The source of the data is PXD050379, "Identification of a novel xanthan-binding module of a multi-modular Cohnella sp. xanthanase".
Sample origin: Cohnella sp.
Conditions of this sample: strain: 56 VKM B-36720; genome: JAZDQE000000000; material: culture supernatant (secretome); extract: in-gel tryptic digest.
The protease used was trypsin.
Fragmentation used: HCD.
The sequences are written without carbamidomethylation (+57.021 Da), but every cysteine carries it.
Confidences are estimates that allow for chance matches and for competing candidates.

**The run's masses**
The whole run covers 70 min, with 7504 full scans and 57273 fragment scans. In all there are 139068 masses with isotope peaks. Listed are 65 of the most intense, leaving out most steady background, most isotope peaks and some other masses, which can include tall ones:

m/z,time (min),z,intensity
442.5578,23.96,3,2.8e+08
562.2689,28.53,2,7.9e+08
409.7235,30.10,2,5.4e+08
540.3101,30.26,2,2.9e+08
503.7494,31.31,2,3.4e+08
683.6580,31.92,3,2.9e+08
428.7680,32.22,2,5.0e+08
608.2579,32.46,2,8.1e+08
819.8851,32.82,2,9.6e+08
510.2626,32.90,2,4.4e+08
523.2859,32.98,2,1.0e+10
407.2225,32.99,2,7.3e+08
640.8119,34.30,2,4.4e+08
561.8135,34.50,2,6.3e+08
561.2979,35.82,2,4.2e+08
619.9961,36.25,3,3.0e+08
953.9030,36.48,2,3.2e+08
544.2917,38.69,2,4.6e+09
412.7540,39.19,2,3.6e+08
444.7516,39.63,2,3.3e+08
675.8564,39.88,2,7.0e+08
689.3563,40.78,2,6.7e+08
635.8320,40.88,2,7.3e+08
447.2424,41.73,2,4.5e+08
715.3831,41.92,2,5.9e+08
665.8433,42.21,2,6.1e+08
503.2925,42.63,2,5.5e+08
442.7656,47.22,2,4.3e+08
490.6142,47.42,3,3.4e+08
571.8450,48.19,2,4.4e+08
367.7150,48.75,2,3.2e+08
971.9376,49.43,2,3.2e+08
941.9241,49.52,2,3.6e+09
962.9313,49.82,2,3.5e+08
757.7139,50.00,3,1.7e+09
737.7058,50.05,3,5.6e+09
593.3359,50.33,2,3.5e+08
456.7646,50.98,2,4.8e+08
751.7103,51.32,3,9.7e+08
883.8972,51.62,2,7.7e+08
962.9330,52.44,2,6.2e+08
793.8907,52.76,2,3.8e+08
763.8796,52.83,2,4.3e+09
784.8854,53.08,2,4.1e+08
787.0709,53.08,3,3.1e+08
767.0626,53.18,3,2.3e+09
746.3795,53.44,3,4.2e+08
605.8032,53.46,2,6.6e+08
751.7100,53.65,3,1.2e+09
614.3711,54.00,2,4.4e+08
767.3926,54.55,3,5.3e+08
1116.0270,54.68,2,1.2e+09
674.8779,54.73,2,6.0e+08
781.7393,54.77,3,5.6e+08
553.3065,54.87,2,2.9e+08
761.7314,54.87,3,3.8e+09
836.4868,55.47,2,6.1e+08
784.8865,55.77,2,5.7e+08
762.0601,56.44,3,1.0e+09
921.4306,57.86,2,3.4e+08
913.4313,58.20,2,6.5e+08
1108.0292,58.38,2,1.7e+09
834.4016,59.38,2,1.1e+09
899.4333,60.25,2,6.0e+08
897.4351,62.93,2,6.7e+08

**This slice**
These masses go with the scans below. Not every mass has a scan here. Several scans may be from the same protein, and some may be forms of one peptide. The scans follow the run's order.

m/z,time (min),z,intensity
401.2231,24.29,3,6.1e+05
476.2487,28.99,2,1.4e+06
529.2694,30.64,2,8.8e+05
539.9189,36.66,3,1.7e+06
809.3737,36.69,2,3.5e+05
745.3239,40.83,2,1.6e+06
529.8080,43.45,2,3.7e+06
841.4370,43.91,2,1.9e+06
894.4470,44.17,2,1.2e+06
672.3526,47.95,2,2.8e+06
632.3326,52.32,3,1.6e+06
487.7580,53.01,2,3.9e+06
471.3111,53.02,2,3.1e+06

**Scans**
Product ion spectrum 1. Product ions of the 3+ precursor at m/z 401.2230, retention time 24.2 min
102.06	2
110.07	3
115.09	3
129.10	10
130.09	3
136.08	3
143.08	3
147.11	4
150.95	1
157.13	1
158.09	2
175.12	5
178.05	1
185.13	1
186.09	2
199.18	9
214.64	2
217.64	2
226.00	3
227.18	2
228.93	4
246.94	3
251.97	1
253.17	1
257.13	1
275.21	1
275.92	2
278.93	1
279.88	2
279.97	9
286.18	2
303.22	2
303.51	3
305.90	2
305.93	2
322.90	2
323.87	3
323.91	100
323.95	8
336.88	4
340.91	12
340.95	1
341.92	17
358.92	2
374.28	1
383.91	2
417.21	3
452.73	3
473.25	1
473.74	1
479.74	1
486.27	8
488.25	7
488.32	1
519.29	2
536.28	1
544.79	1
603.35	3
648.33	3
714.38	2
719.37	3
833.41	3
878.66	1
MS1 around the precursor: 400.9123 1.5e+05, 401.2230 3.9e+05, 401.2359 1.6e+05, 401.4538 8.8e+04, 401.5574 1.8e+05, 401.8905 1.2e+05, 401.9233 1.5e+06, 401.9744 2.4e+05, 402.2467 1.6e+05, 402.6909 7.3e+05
Identified fragments:
immonium E	102.06
y1-NH3	158.09
y1	175.12
a2	199.18
b2	227.18
y2	303.22
y7++	417.21
y8++	452.73
y9-NH3++	479.74
y9++	488.25
y4	519.29
y10-NH3++	536.28
y10++	544.79
y5	648.33
y6	719.37
y7	833.41
Candidate: IIAANAESEKR (confidence 0.99)
Source protein: Uncharacterized protein (KB449_20200, A0ABT6TKR8, Cohnella hashimotonis)
Apparently also in the isolation window: LRSEIDNVKK [z=3] - y1 147.11, y2 275.21, b4 486.27, y4 488.32, y5 603.35, b6 714.38

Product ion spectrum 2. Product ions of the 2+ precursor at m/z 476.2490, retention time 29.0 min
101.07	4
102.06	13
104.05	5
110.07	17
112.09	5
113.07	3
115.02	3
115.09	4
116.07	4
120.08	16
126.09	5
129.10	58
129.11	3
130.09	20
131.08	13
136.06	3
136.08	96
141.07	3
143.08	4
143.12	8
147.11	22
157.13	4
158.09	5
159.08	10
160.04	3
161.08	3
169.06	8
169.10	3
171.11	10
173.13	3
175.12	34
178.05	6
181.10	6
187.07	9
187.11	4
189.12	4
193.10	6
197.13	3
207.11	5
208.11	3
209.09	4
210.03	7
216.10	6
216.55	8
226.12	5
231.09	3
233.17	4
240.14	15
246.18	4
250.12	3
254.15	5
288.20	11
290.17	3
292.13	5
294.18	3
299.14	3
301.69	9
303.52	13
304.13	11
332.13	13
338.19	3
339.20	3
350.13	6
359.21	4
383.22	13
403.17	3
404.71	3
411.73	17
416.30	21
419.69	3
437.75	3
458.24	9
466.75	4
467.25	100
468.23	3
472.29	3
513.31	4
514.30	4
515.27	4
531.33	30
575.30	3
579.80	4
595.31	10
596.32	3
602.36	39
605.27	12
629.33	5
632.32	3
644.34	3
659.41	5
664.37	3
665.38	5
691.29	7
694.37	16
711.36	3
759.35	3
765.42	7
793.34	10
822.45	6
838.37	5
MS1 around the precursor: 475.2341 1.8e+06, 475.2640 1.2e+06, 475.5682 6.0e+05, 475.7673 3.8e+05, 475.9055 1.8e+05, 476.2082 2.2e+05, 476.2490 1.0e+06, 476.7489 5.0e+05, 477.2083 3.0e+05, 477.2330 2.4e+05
Identified fragments:
a1	102.06
immonium R-NH3	112.09
immonium R	129.11
immonium Y	136.08
y1-NH3	158.09
a2	159.08
b2-H2O	169.06
y1	175.12
b2	187.07
y2	288.20
int GYA	292.13
y5++	301.69
b3-H2O	332.13
b3	350.13
y6++	383.22
b4-H2O	403.17
y7++	411.73
y3	416.30
precursor-H2O++	467.25
y4-H2O	513.31
y4-NH3	514.30
y4	531.33
y5	602.36
y6	765.42
y7	822.45
Candidate: EGYADKLR (confidence 0.99)
Source protein: Bifunctional protein GlmU (glmU, A0ABT6TUH7, Cohnella hashimotonis)

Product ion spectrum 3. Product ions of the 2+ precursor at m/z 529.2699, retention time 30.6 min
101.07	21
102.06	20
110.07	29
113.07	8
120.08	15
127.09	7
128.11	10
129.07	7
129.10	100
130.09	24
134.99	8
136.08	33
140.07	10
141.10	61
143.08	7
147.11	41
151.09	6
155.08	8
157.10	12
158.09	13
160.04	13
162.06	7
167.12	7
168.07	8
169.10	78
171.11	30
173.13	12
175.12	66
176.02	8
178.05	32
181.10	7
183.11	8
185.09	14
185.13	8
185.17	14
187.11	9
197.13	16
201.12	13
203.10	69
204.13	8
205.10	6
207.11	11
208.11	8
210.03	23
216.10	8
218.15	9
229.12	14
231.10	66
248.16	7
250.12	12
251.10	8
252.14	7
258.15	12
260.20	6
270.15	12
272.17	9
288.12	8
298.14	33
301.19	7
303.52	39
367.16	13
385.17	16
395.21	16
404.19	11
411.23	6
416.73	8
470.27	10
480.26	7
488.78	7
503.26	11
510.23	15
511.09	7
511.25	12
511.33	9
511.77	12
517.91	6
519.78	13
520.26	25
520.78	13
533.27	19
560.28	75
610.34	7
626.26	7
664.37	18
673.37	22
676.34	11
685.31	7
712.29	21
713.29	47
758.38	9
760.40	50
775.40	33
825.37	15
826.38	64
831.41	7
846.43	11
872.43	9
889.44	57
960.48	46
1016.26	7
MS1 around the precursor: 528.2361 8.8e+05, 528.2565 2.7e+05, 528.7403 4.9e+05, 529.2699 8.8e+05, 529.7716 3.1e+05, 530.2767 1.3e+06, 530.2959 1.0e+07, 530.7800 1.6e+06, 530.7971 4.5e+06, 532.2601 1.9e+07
Identified fragments:
immonium E	102.06
a2	141.10
b2-H2O	151.09
y1-NH3	158.09
b2	169.10
y1	175.12
int SIG	258.15
a3	270.15
int AES	288.12
b3	298.14
b4-H2O	367.16
b4	385.17
y3	404.19
y4	503.26
precursor-H2O++	520.26
y5	560.28
y6	673.37
y7	760.40
y8	889.44
y9	960.48
Candidate: PAESIGVNDR (confidence 0.99)
Source protein: Bifunctional protein GlmU (glmU, A0ABT6TUH7, Cohnella hashimotonis)

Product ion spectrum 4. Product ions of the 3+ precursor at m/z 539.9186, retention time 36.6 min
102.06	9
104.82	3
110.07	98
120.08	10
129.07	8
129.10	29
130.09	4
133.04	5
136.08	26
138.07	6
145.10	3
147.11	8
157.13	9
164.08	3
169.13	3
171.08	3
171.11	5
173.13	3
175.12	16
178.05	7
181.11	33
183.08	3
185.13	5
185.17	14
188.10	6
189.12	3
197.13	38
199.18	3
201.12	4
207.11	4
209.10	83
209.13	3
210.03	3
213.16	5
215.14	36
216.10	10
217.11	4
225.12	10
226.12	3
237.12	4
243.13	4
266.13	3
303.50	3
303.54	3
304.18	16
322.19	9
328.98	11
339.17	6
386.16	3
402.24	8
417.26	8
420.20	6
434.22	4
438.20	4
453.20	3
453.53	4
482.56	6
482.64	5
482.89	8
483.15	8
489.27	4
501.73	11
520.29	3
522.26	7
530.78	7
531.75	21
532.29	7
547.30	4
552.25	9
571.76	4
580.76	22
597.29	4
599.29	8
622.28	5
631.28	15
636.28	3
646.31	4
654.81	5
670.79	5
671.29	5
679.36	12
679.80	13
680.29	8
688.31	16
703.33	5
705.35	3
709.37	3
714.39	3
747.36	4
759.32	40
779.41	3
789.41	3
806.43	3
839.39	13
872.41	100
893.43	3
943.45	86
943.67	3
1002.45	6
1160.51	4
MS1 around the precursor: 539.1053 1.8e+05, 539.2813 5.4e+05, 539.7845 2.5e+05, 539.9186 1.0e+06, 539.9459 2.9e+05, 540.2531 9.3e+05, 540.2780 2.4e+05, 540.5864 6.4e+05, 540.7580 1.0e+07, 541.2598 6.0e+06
Identified fragments:
a1	102.06
immonium F	120.08
y1-H2O	129.10
y1-NH3	130.09
immonium C(cam)	133.04
immonium Y	136.08
y1	147.11
a2	215.14
b2-H2O	225.12
b2	243.13
b3-H2O	339.17
y3	417.26
y6++	420.20
y7++	501.73
y4	532.29
y8++	552.25
y9-H2O++	571.76
y9++	580.76
y10-H2O++	622.28
y10++	631.28
y5	679.36
y11-NH3++	679.80
y11++	688.31
y6	839.39
y7	1002.45
y9	1160.51
Candidate: EINTGTYCFDNRK (confidence 0.99)
Source protein: Bifunctional protein GlmU (glmU, A0ABT6TUH7, Cohnella hashimotonis)
Apparently also in the isolation window: HAICFNYR [z=2] - y1 175.12, b2 209.10, b3 322.19, y4 599.29, y5 759.32, y6 872.41, y7 943.45

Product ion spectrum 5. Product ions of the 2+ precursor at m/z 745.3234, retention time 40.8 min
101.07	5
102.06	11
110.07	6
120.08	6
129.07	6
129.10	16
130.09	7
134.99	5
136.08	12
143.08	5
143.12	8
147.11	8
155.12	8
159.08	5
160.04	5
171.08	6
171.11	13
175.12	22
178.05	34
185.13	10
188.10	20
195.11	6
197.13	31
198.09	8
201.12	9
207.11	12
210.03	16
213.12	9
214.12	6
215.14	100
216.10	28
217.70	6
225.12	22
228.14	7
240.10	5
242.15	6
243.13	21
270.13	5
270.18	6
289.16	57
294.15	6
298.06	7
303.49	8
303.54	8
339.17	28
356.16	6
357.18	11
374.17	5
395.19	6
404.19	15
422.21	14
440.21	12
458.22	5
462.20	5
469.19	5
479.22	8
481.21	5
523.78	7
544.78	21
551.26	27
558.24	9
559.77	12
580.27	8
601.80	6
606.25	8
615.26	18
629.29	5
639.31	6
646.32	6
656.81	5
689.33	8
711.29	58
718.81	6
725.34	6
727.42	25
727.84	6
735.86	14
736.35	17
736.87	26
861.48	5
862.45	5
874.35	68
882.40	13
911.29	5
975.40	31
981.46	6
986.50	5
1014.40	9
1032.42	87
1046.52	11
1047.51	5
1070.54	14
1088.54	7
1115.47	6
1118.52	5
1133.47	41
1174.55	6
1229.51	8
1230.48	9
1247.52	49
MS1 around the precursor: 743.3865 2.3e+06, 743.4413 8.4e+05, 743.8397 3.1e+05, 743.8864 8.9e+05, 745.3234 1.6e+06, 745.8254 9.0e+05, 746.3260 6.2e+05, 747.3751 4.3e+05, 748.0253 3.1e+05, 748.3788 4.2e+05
Relative to scan 4, the neutral mass is about 128.10 Da lighter. Recurring here: that scan's b2. Moved by the same mass: that scan's y3 to 289.16 (y2 here), y4 to 404.19 (y3 here), y5 to 551.26 (y4 here), y6 to 711.29 (y5 here), y7 to 874.35 (y6 here).
Identified fragments:
a1	102.06
immonium F	120.08
immonium Y	136.08
int TG	159.08
y1	175.12
int NT-CO	188.10
int NT-H2O	198.09
a2	215.14
int NT	216.10
b2-H2O	225.12
int IN	228.14
b2	243.13
y2	289.16
b3-H2O	339.17
b3	357.18
y3	404.19
b4-H2O	440.21
b4	458.22
y4	551.26
y9-H2O++	558.24
y10-H2O++	615.26
y5	711.29
y6	874.35
y7	975.40
y8-H2O	1014.40
y8	1032.42
y9	1133.47
y10-H2O	1229.51
y10-NH3	1230.48
y10	1247.52
Candidate: EINTGTYCFDNR (confidence 0.99)
Source protein: Bifunctional protein GlmU (glmU, A0ABT6TUH7, Cohnella hashimotonis)

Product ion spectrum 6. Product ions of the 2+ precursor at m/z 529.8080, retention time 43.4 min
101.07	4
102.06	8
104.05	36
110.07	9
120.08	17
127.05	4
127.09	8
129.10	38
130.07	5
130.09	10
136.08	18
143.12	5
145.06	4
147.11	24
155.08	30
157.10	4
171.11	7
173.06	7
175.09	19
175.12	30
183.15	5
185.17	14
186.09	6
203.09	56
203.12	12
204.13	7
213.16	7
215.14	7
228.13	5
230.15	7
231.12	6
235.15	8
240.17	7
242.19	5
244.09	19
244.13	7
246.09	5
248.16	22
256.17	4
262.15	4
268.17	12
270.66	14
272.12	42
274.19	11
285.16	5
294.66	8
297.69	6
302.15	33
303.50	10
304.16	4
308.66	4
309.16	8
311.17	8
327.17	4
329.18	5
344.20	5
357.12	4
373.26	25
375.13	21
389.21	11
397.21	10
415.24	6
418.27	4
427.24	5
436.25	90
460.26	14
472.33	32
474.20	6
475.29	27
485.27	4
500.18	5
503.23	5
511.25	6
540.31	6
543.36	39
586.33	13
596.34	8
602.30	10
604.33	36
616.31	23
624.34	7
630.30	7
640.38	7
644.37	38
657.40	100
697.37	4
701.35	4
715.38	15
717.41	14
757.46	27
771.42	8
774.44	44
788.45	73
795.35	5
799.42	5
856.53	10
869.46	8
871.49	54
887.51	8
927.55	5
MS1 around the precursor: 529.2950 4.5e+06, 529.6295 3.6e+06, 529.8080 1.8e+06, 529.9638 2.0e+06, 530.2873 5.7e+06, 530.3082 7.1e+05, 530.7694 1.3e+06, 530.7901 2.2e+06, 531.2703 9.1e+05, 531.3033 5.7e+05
Identified fragments:
immonium Q	101.07
immonium M	104.05
y1-H2O	129.10
y1-NH3	130.09
y1	147.11
a2	175.09
b2	203.09
y2	204.13
b3	302.15
y4	389.21
b4	415.24
y5	460.26
y7	644.37
y8	757.46
y9	856.53
y10	927.55
Candidate: MAVILAAGQGK (confidence 0.99)
Source protein: Bifunctional protein GlmU (glmU, A0ABT6TUH7, Cohnella hashimotonis)

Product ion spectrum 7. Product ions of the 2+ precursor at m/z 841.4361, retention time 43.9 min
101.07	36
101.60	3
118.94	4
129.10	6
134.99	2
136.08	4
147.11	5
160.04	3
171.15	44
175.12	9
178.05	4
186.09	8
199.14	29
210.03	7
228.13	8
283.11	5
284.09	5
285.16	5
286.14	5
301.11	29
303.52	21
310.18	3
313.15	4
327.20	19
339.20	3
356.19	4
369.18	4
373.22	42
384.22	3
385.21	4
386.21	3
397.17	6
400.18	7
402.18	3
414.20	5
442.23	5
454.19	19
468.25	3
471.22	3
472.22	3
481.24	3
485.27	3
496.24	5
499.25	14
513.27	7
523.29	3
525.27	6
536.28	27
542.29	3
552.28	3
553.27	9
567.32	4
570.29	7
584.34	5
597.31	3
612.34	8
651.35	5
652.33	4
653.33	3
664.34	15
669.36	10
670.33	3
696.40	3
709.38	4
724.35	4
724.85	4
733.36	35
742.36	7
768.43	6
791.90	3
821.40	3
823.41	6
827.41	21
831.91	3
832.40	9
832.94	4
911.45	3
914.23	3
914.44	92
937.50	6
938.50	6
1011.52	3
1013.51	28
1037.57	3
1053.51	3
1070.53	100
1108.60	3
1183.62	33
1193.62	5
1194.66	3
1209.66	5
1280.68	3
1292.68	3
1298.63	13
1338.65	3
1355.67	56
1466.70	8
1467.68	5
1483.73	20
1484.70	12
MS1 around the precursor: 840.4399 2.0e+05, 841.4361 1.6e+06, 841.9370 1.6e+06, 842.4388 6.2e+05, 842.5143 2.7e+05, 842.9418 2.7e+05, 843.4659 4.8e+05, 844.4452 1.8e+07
Identified fragments:
immonium Q	101.07
immonium Y	136.08
a2	171.15
y1	175.12
int QG	186.09
b2	199.14
int VQ	228.13
int VQG	285.16
int GDL	286.14
int QGD	301.11
b3-NH3	310.18
b3	327.20
y3-NH3	356.19
y3	373.22
b4	384.22
int DLGV	385.21
int VQGD	400.18
int QGDL	414.20
b5-H2O	481.24
b5	499.25
y4	536.28
a6	584.34
b6	612.34
b7-H2O	651.35
b7-NH3	652.33
y5	664.34
b7	669.36
y13-H2O++	733.36
y13++	742.36
b8	768.43
y14++	791.90
y6	827.41
y7	914.44
y8	1013.51
y9-NH3	1053.51
y9	1070.53
y10	1183.62
y11	1298.63
y12-NH3	1338.65
y12	1355.67
y13-NH3	1466.70
y13	1483.73
Candidate: VVQGDLGVSYQYPTR (confidence 0.99)
Source protein: ABC transporter permease (KB449_21930, A0ABT6TL91, Cohnella hashimotonis)

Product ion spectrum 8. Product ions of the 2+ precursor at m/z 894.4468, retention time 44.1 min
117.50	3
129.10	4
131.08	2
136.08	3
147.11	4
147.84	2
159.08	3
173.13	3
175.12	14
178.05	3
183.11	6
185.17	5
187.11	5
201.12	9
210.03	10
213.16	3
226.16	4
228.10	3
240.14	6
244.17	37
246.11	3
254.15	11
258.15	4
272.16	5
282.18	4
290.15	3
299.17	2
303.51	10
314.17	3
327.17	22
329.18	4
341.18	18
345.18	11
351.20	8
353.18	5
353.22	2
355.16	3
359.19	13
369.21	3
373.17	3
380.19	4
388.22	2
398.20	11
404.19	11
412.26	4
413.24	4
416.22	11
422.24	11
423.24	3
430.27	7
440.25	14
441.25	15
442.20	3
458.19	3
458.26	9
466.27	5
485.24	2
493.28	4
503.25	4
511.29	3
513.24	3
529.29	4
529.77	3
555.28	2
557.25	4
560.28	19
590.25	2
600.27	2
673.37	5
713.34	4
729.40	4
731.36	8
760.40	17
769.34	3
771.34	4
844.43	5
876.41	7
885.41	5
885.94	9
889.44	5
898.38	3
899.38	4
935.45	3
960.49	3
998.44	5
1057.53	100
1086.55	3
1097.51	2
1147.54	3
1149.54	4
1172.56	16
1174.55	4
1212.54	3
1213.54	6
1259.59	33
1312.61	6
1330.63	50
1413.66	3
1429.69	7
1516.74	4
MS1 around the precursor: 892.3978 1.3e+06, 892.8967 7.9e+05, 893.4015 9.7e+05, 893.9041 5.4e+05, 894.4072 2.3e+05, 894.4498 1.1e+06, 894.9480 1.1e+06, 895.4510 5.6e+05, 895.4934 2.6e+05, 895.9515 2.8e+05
Identified fragments: none
Candidate: unassigned

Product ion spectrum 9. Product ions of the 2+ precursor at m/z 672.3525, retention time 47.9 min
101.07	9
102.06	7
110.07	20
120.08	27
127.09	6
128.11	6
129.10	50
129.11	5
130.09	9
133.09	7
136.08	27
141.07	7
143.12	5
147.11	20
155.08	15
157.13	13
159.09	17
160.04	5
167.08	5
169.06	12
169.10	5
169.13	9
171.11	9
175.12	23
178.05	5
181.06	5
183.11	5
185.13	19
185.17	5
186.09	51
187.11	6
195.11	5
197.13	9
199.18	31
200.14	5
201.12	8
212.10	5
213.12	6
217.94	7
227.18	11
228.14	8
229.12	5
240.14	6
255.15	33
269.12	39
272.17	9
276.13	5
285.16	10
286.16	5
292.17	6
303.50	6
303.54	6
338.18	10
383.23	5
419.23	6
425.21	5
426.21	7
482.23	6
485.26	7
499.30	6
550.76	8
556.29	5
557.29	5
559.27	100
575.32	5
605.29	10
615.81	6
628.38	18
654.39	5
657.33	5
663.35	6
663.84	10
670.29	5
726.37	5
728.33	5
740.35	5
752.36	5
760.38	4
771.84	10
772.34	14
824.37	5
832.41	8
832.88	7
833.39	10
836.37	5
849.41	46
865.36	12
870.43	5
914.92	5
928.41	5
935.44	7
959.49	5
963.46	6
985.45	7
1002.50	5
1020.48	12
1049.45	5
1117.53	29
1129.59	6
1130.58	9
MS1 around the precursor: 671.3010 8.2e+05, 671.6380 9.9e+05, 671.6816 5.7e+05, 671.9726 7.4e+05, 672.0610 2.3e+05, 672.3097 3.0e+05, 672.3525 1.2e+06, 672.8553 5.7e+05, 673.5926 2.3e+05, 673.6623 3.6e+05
Identified fragments:
immonium E	102.06
immonium F	120.08
y1-H2O	129.10
y1-NH3	130.09
y1	147.11
a2	199.18
b2	227.18
int PGN	269.12
y4	419.23
y8++	425.21
y9++	482.23
y11-NH3++	550.76
y11++	559.27
b6-NH3	575.32
y6	605.29
y12++	615.81
precursor-H2O++	663.35
precursor-NH3++	663.84
y7	752.36
y8	849.41
y9	963.46
y10	1020.48
y11	1117.53
Candidate: LLPGNPFGENASK (confidence 0.99)
Source protein: ABC transporter permease (KB449_21930, A0ABT6TL91, Cohnella hashimotonis)

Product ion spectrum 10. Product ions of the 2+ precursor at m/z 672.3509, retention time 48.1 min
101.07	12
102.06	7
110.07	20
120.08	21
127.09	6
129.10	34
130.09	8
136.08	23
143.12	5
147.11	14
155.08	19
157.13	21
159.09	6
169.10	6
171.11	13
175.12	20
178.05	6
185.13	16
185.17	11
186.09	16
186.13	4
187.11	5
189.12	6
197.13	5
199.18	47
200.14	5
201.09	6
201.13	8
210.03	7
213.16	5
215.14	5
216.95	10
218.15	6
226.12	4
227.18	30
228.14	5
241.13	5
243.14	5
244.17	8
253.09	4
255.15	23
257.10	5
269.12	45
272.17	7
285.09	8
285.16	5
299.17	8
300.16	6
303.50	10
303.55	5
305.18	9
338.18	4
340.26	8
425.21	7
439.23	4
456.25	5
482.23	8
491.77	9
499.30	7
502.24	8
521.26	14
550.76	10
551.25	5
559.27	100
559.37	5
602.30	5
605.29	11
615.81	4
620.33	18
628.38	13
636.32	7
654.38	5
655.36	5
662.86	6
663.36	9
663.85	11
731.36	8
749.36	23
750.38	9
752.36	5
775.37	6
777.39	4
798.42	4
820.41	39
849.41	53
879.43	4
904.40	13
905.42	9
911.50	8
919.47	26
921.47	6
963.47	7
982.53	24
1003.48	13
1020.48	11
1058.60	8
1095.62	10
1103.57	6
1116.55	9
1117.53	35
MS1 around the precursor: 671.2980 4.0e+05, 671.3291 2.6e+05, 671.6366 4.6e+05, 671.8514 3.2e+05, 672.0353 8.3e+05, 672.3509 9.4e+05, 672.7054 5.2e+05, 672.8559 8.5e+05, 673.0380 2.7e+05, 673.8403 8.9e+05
The same precursor as scan 9 and at about the same time. Shared peaks include that scan's y8, y8++, y9, y9++, y10, y11, y11++ and y12++.
Identified fragments:
immonium E	102.06
immonium F	120.08
y1-H2O	129.10
y1-NH3	130.09
y1	147.11
a2	199.18
b2	227.18
int PGN	269.12
y3	305.18
y8++	425.21
y9++	482.23
y11-NH3++	550.76
y11++	559.27
y6	605.29
y12++	615.81
precursor-NH3++	663.85
y7	752.36
y8	849.41
y9	963.47
y10	1020.48
y11	1117.53
Candidate: LLPGNPFGENASK (confidence 0.98)
Source protein: ABC transporter permease (KB449_21930, A0ABT6TL91, Cohnella hashimotonis)

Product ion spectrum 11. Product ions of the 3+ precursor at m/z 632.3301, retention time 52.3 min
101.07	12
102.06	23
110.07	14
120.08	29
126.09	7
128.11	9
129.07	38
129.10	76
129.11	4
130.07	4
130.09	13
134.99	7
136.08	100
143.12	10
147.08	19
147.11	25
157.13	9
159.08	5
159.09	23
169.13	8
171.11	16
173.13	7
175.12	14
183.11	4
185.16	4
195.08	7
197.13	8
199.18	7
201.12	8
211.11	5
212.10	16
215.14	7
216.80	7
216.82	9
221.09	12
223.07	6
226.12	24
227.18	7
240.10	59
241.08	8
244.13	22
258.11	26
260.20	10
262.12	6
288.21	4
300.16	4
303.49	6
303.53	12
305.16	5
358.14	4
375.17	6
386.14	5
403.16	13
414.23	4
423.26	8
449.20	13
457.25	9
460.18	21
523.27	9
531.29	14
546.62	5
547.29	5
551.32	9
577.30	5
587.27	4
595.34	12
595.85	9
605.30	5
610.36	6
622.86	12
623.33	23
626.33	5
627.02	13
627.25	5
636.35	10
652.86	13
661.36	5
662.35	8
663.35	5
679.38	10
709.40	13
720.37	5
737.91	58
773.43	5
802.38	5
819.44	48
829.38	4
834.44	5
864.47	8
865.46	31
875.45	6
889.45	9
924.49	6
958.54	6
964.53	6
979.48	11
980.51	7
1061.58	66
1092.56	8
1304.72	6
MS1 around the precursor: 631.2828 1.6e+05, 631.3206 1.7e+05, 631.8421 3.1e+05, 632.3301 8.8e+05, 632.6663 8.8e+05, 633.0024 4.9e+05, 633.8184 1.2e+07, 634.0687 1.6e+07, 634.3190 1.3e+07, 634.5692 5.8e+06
Identified fragments:
immonium Q	101.07
a1	102.06
y1-H2O	129.10
y1-NH3	130.09
immonium Y	136.08
int GL-CO	143.12
y1	147.11
immonium W	159.09
int PV-CO	169.13
int GL	171.11
int PV	197.13
int YG	221.09
b2-H2O	240.10
b2-NH3	241.08
int DK	244.13
b2	258.11
y2	260.20
b3-H2O	403.16
y3	423.26
int YGLD	449.20
b4-H2O	460.18
y8++	531.29
y4	551.32
y9++	595.34
precursor-H2O+++	626.33
y10++	652.86
y5-NH3	662.35
y5	679.38
y11++	709.40
y12++	737.91
y13++	819.44
y6	865.46
y7	964.53
y8	1061.58
Candidate: EQYGLDKPVWQQYLK (confidence 0.99)
Source protein: ABC transporter permease (KB449_21930, A0ABT6TL91, Cohnella hashimotonis)

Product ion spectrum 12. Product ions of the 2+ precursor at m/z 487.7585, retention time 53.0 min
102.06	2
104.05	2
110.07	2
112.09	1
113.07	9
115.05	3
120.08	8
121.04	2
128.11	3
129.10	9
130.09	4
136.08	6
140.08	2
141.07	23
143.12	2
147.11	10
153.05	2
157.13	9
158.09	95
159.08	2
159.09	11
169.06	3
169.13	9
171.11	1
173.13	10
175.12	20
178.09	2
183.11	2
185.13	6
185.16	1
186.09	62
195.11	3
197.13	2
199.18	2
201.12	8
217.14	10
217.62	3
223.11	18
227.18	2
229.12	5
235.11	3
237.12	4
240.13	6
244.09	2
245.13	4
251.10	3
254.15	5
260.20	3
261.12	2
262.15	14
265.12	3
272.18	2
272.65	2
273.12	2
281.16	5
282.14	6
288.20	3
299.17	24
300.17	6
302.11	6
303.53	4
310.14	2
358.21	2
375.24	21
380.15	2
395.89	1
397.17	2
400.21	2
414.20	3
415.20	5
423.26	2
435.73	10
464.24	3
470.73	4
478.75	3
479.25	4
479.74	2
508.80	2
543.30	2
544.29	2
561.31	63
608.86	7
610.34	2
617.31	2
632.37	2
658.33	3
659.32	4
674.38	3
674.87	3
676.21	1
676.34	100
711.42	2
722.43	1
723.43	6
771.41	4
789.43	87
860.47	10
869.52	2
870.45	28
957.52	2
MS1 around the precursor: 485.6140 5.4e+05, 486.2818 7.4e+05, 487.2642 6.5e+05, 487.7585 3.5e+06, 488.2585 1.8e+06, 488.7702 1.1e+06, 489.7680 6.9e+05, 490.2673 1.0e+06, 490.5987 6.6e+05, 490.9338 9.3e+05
Identified fragments:
immonium R-NH3	112.09
int AL-CO	157.13
a2	158.09
immonium W	159.09
b2-NH3	169.06
int LS-CO	173.13
y1	175.12
int LS-H2O	183.11
int AL	185.13
b2	186.09
int LS	201.12
int LD	229.12
y2-NH3	245.13
y2	262.15
int WL-CO	272.18
y4-NH3++	272.65
y4++	281.16
b3-NH3	282.14
b3	299.17
int WL	300.17
int DW	302.11
y3-NH3	358.21
y3	375.24
b4-NH3	397.17
b4	414.20
int LDW	415.20
precursor-H2O++	478.75
precursor-NH3++	479.25
y4-H2O	543.30
y4-NH3	544.29
y4	561.31
y5-H2O	658.33
y5-NH3	659.32
y5	676.34
y6-H2O	771.41
y6	789.43
y7	860.47
Candidate: NALDWLSR (confidence 0.90); or NAIDWLSR (confidence 0.05)
Source protein: NADPH-dependent FMN reductase (KB449_02955, A0ABT6TAN7, Cohnella hashimotonis)

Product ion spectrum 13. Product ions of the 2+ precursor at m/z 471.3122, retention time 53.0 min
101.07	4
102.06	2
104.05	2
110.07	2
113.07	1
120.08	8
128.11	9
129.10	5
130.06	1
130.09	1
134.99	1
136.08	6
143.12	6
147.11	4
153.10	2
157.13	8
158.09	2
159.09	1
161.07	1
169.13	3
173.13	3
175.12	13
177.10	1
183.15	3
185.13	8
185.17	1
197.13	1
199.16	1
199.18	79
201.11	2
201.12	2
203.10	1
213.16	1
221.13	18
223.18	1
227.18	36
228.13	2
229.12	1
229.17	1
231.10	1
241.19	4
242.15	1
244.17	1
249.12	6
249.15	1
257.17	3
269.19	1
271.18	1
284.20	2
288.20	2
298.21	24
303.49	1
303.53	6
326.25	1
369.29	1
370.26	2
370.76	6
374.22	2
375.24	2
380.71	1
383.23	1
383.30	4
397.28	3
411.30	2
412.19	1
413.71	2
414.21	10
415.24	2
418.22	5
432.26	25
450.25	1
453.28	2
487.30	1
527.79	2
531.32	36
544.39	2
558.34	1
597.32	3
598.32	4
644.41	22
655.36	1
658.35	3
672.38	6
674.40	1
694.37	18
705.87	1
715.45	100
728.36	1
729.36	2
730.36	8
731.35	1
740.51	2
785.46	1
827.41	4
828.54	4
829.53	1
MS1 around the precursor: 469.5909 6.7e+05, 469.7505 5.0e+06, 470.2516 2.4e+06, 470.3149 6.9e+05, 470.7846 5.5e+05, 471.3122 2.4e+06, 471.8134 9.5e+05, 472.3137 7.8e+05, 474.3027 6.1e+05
Identified fragments:
int IA-CO	157.13
y1-NH3	158.09
int SL-CO	173.13
y1	175.12
int IA	185.13
int LV-CO	185.17
a2	199.18
int SL	201.12
int LV	213.16
b2	227.18
y2-NH3	271.18
int ALV	284.20
y2	288.20
b3	298.21
y3	375.24
a4	383.30
int IALV	397.28
b4	411.30
y4-NH3	415.24
y4	432.26
y5	531.32
y6	644.41
y7	715.45
Candidate: LIALVGSLR (confidence 0.99)
Source protein: NADPH-dependent FMN reductase (KB449_02955, A0ABT6TAN7, Cohnella hashimotonis)

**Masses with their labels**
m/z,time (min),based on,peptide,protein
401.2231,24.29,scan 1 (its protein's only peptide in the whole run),IIAANAESEKR,Uncharacterized protein (A0ABT6TKR8) (rests on one peptide)
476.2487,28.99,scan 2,EGYADKLR,glmU
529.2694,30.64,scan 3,PAESIGVNDR,glmU
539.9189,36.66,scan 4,EINTGTYCFDNRK,glmU
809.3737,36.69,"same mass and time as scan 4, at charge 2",EINTGTYCFDNRK,glmU
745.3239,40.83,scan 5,EINTGTYCFDNR,glmU
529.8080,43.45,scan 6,MAVILAAGQGK,glmU
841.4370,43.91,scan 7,VVQGDLGVSYQYPTR,ABC transporter permease (A0ABT6TL91)
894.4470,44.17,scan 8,unassigned,-
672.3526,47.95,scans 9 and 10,LLPGNPFGENASK,ABC transporter permease (A0ABT6TL91)
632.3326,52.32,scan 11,EQYGLDKPVWQQYLK,ABC transporter permease (A0ABT6TL91)
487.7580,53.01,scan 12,NALDWLSR,NADPH-dependent FMN reductase (A0ABT6TAN7)
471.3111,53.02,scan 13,LIALVGSLR,NADPH-dependent FMN reductase (A0ABT6TAN7)

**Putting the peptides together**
- Scans 2, 3, 4, 5 and 6: 5 peptides of Bifunctional protein GlmU (glmU, A0ABT6TUH7, Cohnella hashimotonis). These scans cover residues 4-14, 167-179, 220-229 and 446-453 of its 474 residues.
- Scans 7, 9, 10 and 11: 3 peptides of ABC transporter permease (KB449_21930, A0ABT6TL91, Cohnella hashimotonis). These scans cover residues 29-41, 52-66 and 71-85 of its 309 residues.
- Scans 12 and 13: 2 peptides of NADPH-dependent FMN reductase (KB449_02955, A0ABT6TAN7, Cohnella hashimotonis). These scans cover residues 3-11 and 86-93 of its 182 residues.